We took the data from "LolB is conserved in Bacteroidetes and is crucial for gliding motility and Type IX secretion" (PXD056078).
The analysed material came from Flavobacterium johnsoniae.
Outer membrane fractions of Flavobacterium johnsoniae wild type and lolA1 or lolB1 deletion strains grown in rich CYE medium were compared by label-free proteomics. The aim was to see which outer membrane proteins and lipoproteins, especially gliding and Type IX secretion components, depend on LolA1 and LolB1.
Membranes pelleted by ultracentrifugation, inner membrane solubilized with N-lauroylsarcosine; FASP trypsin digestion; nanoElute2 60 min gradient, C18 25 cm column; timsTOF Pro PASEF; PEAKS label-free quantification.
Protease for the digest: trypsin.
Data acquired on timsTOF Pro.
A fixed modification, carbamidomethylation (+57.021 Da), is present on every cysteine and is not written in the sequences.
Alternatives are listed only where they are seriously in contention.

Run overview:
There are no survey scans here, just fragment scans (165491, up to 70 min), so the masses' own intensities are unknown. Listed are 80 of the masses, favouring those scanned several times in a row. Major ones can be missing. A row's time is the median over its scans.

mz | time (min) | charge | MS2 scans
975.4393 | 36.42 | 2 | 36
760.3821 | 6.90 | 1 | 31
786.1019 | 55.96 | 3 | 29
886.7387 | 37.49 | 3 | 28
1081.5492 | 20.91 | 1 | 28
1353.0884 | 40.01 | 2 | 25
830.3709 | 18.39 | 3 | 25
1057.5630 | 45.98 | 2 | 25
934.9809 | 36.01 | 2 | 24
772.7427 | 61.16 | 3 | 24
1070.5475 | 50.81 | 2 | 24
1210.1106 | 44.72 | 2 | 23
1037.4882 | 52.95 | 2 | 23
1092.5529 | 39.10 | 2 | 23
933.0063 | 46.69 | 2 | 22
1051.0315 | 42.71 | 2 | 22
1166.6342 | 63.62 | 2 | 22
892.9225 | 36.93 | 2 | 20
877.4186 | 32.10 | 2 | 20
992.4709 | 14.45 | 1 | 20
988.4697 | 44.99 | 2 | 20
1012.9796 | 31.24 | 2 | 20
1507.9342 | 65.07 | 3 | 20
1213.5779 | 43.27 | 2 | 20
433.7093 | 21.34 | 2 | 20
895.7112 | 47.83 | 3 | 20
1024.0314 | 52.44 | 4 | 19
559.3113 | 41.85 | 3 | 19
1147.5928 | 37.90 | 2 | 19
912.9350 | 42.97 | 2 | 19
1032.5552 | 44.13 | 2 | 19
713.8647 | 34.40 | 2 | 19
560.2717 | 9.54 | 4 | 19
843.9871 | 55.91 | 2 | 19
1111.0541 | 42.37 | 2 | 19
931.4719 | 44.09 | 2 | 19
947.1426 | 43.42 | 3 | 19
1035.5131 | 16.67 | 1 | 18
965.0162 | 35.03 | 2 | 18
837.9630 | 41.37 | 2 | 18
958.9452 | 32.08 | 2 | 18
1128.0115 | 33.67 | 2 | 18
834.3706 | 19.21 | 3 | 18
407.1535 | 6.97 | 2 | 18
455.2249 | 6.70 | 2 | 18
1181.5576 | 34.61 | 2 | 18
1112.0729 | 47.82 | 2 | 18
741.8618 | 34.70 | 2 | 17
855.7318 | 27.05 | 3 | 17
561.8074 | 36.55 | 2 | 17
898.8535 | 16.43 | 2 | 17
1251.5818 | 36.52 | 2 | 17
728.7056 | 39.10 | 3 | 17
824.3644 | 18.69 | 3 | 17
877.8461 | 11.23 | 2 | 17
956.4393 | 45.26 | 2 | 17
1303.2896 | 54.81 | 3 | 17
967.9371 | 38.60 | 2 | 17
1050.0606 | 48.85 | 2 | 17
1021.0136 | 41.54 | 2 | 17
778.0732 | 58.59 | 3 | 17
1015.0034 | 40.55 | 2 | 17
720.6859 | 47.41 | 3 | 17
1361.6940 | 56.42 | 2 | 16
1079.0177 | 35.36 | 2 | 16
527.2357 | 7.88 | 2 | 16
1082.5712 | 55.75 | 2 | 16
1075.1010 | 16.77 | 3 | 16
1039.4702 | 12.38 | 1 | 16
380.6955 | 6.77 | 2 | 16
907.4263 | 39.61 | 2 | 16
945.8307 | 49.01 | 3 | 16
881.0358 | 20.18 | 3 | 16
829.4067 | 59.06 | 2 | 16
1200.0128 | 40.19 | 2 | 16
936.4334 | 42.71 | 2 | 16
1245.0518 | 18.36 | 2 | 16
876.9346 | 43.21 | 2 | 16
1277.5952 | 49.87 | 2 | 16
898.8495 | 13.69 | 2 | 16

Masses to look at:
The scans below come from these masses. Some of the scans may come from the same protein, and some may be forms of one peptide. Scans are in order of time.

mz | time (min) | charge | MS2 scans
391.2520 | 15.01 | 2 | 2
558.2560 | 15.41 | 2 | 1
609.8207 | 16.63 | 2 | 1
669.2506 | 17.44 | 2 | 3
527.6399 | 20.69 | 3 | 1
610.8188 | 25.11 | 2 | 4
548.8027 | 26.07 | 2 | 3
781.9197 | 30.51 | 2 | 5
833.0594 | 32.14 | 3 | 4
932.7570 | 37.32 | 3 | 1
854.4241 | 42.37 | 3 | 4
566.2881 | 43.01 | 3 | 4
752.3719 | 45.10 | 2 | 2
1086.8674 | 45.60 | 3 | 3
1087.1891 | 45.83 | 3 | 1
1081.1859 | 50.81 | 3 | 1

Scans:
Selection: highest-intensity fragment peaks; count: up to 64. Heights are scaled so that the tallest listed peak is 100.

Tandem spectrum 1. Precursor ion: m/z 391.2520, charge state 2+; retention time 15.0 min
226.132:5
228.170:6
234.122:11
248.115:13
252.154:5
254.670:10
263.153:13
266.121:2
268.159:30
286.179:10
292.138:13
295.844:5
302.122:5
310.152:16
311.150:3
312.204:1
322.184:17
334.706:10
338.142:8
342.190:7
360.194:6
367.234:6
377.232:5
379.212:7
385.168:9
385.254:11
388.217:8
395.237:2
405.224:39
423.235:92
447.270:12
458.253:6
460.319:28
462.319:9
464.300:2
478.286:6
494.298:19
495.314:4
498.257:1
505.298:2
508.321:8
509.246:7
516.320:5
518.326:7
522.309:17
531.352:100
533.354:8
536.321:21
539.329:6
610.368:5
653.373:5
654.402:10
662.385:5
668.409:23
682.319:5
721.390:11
Putative peptide: LHATLVK (prob. 99%)
Fragment annotation: [(228.170, "y2-18"), (292.138, "int HAT-18"), (310.152, "int HAT"), (322.184, "b3"), (334.706, "y6^2+"), (395.237, "a4"), (405.224, "b4-18"), (423.235, "b4"), (460.319, "y4"), (508.321, "a5"), (531.352, "y5"), (536.321, "b5"), (668.409, "y6")]

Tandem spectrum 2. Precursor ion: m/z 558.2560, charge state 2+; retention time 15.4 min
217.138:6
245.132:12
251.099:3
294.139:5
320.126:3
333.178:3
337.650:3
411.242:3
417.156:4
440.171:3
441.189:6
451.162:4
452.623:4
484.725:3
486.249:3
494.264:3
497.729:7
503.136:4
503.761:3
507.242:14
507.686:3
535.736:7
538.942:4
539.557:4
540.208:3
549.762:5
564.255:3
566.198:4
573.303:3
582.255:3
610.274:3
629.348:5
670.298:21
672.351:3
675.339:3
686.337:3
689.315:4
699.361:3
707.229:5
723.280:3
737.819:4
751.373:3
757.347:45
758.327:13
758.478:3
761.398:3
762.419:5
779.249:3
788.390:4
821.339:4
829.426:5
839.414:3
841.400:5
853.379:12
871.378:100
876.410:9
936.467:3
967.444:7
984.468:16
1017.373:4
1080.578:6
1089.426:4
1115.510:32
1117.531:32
Putative peptide: MLNSYSSADK (prob. 99%)
Fragment annotation: [(217.138, "a2"), (245.132, "b2"), (333.178, "y3"), (507.242, "y5"), (670.298, "y6"), (757.347, "y7"), (853.379, "y8-18"), (871.378, "y8"), (967.444, "y9-17"), (984.468, "y9"), (1115.510, "precursor")]

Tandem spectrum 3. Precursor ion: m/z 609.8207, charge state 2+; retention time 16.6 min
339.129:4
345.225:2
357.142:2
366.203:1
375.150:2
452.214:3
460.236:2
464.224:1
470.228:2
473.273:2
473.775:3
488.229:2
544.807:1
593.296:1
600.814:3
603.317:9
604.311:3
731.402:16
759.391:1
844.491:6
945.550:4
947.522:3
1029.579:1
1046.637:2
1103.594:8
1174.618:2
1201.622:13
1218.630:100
Putative peptide: N[+0.9840]GTTLKEEAVR (prob. 98%)
Fragment annotation: [(345.225, "y3"), (357.142, "b4-18"), (366.203, "y6^2+"), (375.150, "b4"), (464.224, "b9-18^2+"), (470.228, "b5-18"), (473.273, "y8^2+"), (488.229, "b5"), (600.814, "precursor-18^2+"), (603.317, "y5"), (731.402, "y6"), (844.491, "y7"), (945.550, "y8"), (1103.594, "y10"), (1218.630, "precursor")]

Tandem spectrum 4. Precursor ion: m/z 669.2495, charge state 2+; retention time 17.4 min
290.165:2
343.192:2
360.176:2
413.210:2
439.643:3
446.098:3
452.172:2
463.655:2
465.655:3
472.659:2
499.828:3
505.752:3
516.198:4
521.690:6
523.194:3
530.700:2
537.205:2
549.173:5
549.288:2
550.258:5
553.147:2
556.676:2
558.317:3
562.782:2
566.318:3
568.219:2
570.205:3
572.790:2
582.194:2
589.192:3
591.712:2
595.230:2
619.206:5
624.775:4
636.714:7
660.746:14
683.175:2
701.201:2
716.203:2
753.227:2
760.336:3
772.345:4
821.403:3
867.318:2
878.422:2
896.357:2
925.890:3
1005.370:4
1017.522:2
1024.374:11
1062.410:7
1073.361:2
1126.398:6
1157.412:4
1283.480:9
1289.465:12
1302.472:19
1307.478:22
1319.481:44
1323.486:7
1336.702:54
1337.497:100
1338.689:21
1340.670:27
Putative peptide: none found

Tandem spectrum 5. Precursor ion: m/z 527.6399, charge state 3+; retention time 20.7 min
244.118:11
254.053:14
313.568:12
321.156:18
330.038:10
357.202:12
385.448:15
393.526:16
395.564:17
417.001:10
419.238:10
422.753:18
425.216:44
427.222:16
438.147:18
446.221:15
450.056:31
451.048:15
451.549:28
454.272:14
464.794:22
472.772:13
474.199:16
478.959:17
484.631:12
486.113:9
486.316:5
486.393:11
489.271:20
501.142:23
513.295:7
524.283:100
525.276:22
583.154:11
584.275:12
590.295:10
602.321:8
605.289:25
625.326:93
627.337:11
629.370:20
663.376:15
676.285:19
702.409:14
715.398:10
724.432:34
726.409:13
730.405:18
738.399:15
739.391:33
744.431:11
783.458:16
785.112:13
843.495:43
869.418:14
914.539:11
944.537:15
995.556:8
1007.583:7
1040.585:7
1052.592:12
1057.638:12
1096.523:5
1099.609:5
Putative peptide: IKDKTTGVITVYSR (prob. 90%)
Fragment annotation: [(419.238, "y7^2+"), (425.216, "y3"), (489.271, "y9-18^2+"), (524.283, "y4"), (625.326, "y5"), (726.409, "b7-18"), (744.431, "b7"), (843.495, "b8"), (995.556, "y9"), (1040.585, "b10-17"), (1057.638, "b10")]

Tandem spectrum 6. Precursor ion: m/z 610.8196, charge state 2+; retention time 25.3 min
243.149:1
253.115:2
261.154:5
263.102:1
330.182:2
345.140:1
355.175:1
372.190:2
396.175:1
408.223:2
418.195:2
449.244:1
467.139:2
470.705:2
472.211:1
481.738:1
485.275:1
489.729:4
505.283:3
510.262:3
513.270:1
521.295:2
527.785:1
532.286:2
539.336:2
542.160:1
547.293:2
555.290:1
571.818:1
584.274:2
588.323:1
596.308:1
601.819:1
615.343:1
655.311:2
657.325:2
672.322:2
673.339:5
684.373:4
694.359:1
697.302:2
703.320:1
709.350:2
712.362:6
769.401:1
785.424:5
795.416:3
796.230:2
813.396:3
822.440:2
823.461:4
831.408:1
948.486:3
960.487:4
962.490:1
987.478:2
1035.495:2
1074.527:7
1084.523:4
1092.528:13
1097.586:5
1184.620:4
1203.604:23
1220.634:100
Putative peptide: KGSYLYTFNK (prob. 99%)
Fragment annotation: [(261.154, "y2"), (408.223, "y3"), (532.286, "b5-17"), (601.819, "precursor-18^2+"), (655.311, "y5-17"), (672.322, "y5"), (684.373, "a6"), (694.359, "b6-18"), (712.362, "b6"), (785.424, "y6"), (795.416, "b7-18"), (948.486, "y7"), (960.487, "b8"), (1035.495, "y8"), (1074.527, "b9"), (1092.528, "y9")]

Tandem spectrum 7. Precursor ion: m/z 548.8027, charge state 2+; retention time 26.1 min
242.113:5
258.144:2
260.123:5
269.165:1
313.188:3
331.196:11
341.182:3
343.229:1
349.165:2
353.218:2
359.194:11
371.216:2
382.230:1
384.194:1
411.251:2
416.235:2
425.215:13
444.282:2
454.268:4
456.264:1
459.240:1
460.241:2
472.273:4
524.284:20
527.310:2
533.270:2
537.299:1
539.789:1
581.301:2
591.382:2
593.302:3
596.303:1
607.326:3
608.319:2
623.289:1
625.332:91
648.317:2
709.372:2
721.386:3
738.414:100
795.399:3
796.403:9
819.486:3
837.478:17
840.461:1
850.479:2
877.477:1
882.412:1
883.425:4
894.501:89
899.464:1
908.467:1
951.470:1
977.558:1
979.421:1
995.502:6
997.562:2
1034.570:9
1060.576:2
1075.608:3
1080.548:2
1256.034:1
Compared with scan 5, this peptide measures about 484.31 Da lighter. The peaks in common include scan 5's y3, y4 and y5. Shifted by that mass: that scan's b7 to 260.123 (b3 here), b8 to 359.194 (b4 here).
Putative peptide: TTGVITVYSR (prob. 99%)
Fragment annotation: [(242.113, "b3-18"), (258.144, "int TGV"), (260.123, "b3"), (331.196, "a4"), (341.182, "b4-18"), (359.194, "b4"), (425.215, "y3"), (444.282, "a5"), (454.268, "b5-18"), (472.273, "b5"), (524.284, "y4"), (539.789, "precursor-18^2+"), (607.326, "y5-18"), (625.332, "y5"), (721.386, "y6-17"), (738.414, "y6"), (819.486, "y7-18"), (837.478, "y7"), (877.477, "y8-17"), (894.501, "y8"), (977.558, "y9-18")]

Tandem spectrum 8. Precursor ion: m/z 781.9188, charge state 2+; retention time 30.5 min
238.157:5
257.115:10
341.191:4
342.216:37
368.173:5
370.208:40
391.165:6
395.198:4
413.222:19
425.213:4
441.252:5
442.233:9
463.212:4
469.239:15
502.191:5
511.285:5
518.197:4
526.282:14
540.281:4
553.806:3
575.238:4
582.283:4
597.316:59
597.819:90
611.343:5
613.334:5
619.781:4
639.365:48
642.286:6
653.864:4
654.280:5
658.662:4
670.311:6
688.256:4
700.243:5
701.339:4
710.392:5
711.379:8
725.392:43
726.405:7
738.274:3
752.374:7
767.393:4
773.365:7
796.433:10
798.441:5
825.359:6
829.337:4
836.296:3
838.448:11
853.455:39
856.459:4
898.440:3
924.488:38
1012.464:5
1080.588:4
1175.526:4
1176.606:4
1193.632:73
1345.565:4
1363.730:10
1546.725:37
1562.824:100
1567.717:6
Putative peptide: no peptide assigned

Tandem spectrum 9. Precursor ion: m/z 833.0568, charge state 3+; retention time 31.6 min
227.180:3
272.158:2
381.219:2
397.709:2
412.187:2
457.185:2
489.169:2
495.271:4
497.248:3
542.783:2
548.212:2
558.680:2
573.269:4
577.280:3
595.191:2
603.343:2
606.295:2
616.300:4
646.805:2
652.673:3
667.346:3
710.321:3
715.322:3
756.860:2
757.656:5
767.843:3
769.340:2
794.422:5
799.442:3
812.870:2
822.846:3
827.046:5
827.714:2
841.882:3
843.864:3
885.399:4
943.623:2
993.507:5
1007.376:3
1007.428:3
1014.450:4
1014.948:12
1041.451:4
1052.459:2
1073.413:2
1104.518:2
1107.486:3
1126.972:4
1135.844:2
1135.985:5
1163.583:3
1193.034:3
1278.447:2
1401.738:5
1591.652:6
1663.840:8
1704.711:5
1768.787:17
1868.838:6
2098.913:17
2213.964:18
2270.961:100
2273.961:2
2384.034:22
Putative peptide: LLGDACVSFDEHCAQGIEPNHK (prob. 90%)
Fragment annotation: [(381.219, "b4-18"), (397.709, "y7^2+"), (495.271, "y4"), (577.280, "y10^2+"), (606.295, "y5-18"), (710.321, "y12^2+"), (757.656, "y20^3+"), (767.843, "y13^2+"), (794.422, "y7"), (827.046, "precursor-18^3+"), (843.864, "b15-17^2+"), (993.507, "y9"), (1014.450, "y17^2+"), (1041.451, "b19-18^2+"), (1107.486, "b20^2+"), (1126.972, "y20-18^2+"), (1135.985, "y20^2+"), (1768.787, "y15"), (2098.913, "y18"), (2213.964, "b20"), (2270.961, "y20"), (2384.034, "y21")]

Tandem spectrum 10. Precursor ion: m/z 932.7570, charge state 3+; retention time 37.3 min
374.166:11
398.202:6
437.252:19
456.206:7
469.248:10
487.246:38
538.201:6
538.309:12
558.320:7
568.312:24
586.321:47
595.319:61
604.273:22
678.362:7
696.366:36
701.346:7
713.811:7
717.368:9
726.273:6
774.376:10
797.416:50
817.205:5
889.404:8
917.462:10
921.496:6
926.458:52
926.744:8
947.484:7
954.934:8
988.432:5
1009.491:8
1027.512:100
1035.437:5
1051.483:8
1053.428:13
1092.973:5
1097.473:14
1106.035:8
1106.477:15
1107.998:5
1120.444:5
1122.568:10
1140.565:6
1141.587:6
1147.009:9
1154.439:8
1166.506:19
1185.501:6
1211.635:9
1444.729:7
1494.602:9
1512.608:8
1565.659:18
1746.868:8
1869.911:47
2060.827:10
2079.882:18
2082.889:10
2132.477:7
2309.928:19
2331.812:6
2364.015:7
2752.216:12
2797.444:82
Putative peptide: LSNTAVMGDYNGSDCALTETTGTYVR (prob. 99%)
Fragment annotation: [(374.166, "int SNTA"), (398.202, "b4-18"), (437.252, "y3"), (469.248, "b5-18"), (487.246, "b5"), (538.309, "y4"), (568.312, "b6-18"), (586.321, "b6"), (595.319, "y5"), (678.362, "y6-18"), (696.366, "y6"), (717.368, "b7"), (774.376, "b8"), (797.416, "y7"), (889.404, "b9"), (926.458, "y8"), (926.744, "precursor-18^3+"), (1009.491, "y9-18"), (1027.512, "y9"), (1035.437, "b10-17"), (1097.473, "y20-17^2+"), (1122.568, "y10-18"), (1147.009, "y21-17^2+"), (1166.506, "b11"), (1211.635, "y11"), (2079.882, "y19"), (2082.889, "b20-18"), (2364.015, "y22-17")]

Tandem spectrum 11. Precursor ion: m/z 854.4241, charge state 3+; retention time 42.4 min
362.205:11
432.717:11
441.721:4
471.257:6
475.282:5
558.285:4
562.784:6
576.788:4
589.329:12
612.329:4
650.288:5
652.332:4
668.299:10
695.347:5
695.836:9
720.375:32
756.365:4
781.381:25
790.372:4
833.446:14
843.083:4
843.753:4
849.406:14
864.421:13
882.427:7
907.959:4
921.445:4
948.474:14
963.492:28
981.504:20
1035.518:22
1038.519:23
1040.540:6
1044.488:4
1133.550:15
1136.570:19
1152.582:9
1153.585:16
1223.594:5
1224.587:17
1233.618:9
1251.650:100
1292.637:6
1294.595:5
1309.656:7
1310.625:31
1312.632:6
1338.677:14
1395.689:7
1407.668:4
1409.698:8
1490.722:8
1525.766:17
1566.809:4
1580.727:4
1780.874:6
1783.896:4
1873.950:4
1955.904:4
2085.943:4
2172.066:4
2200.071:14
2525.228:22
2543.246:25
Putative peptide: SHNDLTITVGNVSSTSDIMNLTNK (prob. 99%)
Fragment annotation: [(362.205, "y3"), (432.717, "b8-18^2+"), (441.721, "b8^2+"), (475.282, "y4"), (576.788, "b11^2+"), (589.329, "y5"), (650.288, "b6-18"), (668.299, "b6"), (720.375, "y6"), (781.381, "b7"), (833.446, "y7"), (864.421, "b8-18"), (882.427, "b8"), (921.445, "b18^2+"), (948.474, "y8"), (963.492, "b9-18"), (981.504, "b9"), (1035.518, "y9"), (1038.519, "b10"), (1136.570, "y10"), (1152.582, "b11"), (1223.594, "y11"), (1233.618, "b12-18"), (1251.650, "b12"), (1292.637, "y12-18"), (1310.625, "y12"), (1338.677, "b13"), (1407.668, "b14-18"), (1409.698, "y13"), (1580.727, "y15"), (1780.874, "y17"), (1955.904, "b19-17"), (2172.066, "a21"), (2200.071, "b21")]

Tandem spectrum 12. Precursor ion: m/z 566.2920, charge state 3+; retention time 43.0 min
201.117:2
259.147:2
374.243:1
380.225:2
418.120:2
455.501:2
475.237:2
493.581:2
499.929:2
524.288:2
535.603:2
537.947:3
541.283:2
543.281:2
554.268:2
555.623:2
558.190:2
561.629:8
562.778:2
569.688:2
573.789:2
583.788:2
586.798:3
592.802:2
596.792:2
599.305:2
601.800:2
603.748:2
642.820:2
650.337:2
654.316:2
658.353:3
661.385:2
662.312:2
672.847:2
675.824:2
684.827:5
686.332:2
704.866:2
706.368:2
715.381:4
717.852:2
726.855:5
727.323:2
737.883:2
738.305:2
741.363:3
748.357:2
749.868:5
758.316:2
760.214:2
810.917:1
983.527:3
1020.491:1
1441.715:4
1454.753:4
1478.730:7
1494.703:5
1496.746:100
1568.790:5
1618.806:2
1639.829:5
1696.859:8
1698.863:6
Putative peptide: no reliable match

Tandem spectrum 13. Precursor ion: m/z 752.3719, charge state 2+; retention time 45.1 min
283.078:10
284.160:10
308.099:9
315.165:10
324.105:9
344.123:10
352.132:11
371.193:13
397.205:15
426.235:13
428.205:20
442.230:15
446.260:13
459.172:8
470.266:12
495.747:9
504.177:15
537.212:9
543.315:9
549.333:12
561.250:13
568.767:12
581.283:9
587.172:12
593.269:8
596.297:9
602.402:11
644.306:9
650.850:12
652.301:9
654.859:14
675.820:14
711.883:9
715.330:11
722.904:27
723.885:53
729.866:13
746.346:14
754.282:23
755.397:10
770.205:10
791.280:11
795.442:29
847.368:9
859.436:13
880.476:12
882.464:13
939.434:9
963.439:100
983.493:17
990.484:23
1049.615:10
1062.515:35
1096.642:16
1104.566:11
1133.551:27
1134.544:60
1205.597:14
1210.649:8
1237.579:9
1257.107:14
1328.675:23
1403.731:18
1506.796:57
Putative peptide: DAIAAVCDEILEGK (prob. 90%)
Fragment annotation: [(315.165, "y3-18"), (371.193, "b4"), (442.230, "b5"), (446.260, "y4"), (963.439, "y8"), (1062.515, "y9"), (1133.551, "y10")]

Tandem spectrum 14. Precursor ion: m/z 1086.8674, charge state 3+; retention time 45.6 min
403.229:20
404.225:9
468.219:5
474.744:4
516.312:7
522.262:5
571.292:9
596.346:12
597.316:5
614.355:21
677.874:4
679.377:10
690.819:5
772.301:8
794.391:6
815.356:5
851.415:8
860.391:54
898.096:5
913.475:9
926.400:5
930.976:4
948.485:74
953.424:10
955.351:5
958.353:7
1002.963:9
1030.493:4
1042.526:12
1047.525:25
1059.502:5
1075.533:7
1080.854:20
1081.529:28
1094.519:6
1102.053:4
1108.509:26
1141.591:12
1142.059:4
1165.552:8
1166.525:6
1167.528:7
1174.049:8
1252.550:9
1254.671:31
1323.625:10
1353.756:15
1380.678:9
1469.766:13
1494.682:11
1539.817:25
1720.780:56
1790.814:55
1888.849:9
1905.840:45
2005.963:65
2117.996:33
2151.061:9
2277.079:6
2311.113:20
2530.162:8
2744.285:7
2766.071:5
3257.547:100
Putative peptide: QTGTIINGQEVLVDAPQNQSGCPGDYLDLR (prob. 99%)
Fragment annotation: [(403.229, "y3"), (468.219, "int PQNQ"), (474.744, "y8^2+"), (516.312, "y4"), (596.346, "b6-18"), (597.316, "b6-17"), (614.355, "b6"), (679.377, "y5"), (690.819, "y12^2+"), (794.391, "y6"), (851.415, "y7"), (860.391, "y15^2+"), (913.475, "b9"), (948.485, "y8"), (953.424, "y17^2+"), (1002.963, "y18^2+"), (1042.526, "b10"), (1059.502, "y19^2+"), (1080.854, "precursor-18^3+"), (1108.509, "y9"), (1141.591, "b11"), (1165.552, "y10"), (1252.550, "y11"), (1254.671, "b12"), (1353.756, "b13"), (1494.682, "y13"), (1539.817, "b15"), (1790.814, "y16"), (1888.849, "y17-17"), (1905.840, "y17"), (2117.996, "y19"), (2151.061, "b21"), (2311.113, "b22")]

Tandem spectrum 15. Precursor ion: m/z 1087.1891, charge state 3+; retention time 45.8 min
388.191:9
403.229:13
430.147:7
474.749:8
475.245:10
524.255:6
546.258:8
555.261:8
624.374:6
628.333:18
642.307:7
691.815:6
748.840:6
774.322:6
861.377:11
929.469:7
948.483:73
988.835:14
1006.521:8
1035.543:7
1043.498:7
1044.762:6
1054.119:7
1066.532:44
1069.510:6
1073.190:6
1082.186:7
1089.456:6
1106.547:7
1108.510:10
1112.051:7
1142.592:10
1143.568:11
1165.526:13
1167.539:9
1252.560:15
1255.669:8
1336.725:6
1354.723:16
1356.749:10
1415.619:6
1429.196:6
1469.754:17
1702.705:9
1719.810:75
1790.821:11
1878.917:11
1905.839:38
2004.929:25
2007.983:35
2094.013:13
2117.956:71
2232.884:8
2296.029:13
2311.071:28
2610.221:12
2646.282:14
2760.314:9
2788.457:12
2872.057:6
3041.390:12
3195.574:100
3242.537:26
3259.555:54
Against scan 14, this peptide measures about 0.97 Da heavier. Recurring here: that scan's y8, y8^2+, y9, y10, y11, y16, y17 and y19. Moved by the same mass: that scan's b10 to 1043.498, b13 to 1354.723.
Putative peptide: QTGTIIN[+0.9840]GQEVLVDAPQNQSGCPGDYLDLR (prob. 75%) / QTGTIINGQ[+0.9840]EVLVDAPQNQSGCPGDYLDLR (prob. 5%)
Fragment annotation (best match): [(403.229, "y3"), (474.749, "y8^2+"), (546.258, "int PGDYL"), (948.483, "y8"), (1043.498, "b10"), (1108.510, "y9"), (1165.526, "y10"), (1252.560, "y11"), (1255.669, "b12"), (1336.725, "b13-18"), (1354.723, "b13"), (1469.754, "b14"), (1790.821, "y16"), (1905.839, "y17"), (2004.929, "y18"), (2007.983, "b19"), (2117.956, "y19"), (3259.555, "precursor")]

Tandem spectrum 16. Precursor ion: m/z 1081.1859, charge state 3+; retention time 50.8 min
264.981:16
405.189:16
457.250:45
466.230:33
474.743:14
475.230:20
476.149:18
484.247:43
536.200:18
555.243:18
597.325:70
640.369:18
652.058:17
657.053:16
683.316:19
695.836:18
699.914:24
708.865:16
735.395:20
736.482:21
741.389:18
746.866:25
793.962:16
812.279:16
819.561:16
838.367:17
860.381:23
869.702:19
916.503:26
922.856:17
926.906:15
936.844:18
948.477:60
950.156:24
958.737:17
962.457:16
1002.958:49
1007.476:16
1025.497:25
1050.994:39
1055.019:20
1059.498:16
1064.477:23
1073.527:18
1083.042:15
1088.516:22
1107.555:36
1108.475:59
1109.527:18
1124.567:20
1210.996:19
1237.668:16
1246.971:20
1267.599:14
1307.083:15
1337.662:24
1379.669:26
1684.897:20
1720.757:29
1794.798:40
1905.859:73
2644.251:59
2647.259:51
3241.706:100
Compared with scan 14, the neutral mass is about 17.04 Da lighter. Shared peaks include that scan's y8, y8^2+, y15^2+, y17, y18^2+ and y19^2+. Moved by the same mass: scan 14's b6 to 597.325, b10 to 1025.497, b11 to 1124.567.
Putative peptide: [-17.0265]-QTGTIINGQEVLVDAPQNQSGCPGDYLDLR (prob. 90%)
Fragment annotation: [(466.230, "b5-18"), (474.743, "y8^2+"), (484.247, "b5"), (597.325, "b6"), (860.381, "y15^2+"), (948.477, "y8"), (1002.958, "y18^2+"), (1007.476, "b10-18"), (1025.497, "b10"), (1050.994, "y19-17^2+"), (1059.498, "y19^2+"), (1124.567, "b11"), (1379.669, "y25^2+"), (1905.859, "y17")]

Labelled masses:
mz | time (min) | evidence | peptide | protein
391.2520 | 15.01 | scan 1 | LHATLVK | fumC
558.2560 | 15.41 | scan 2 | MLNSYSSADK | ADP-ribose pyrophosphatase YjhB, NUDIX family (A0A1M5HER6)
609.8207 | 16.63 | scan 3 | N[+0.9840]GTTLKEEAVR | fumC
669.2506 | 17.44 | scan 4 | unknown | -
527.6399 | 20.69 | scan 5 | IKDKTTGVITVYSR | Lipocalin-like domain-containing protein (A0A1M5J6U0)
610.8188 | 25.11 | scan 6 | KGSYLYTFNK | ADP-ribose pyrophosphatase YjhB, NUDIX family (A0A1M5HER6)
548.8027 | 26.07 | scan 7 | TTGVITVYSR | Lipocalin-like domain-containing protein (A0A1M5J6U0)
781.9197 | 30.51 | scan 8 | unknown | -
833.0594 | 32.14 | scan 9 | LLGDACVSFDEHCAQGIEPNHK | fumC
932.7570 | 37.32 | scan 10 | LSNTAVMGDYNGSDCALTETTGTYVR | Lipocalin-like domain-containing protein (A0A1M5J6U0)
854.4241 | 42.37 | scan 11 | SHNDLTITVGNVSSTSDIMNLTNK | Lipocalin-like domain-containing protein (A0A1M5J6U0)
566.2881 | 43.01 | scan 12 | unknown | -
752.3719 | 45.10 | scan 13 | DAIAAVCDEILEGK | fumC
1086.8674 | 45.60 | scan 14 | QTGTIINGQEVLVDAPQNQSGCPGDYLDLR | Lipocalin-like domain-containing protein (A0A1M5J6U0)
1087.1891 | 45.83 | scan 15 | QTGTIIN[+0.9840]GQEVLVDAPQNQSGCPGDYLDLR (uncertain) | Lipocalin-like domain-containing protein (A0A1M5J6U0), if the peptide is right
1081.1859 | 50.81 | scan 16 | [-17.0265]-QTGTIINGQEVLVDAPQNQSGCPGDYLDLR | Lipocalin-like domain-containing protein (A0A1M5J6U0)

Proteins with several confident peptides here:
- Scans 1, 3, 9 and 13: 4 peptides of Fumarate hydratase class II (fumC, A5FAJ1). These scans cover residues 71-84, 168-174, 376-397 and 432-442 of its 461 residues.
- Scans 2 and 6: 2 peptides of ADP-ribose pyrophosphatase YjhB, NUDIX family (SAMN05444388_101832, A0A1M5HER6). These scans cover residues 1-10 and 205-214 of its 229 residues.
- Scans 5, 7, 10, 11, 14 and 16: 5 peptides of Lipocalin-like domain-containing protein (SAMN05444388_102407, A0A1M5J6U0). These scans cover residues 42-121 and 125-138 of its 138 residues. Scan 15 may belong here too.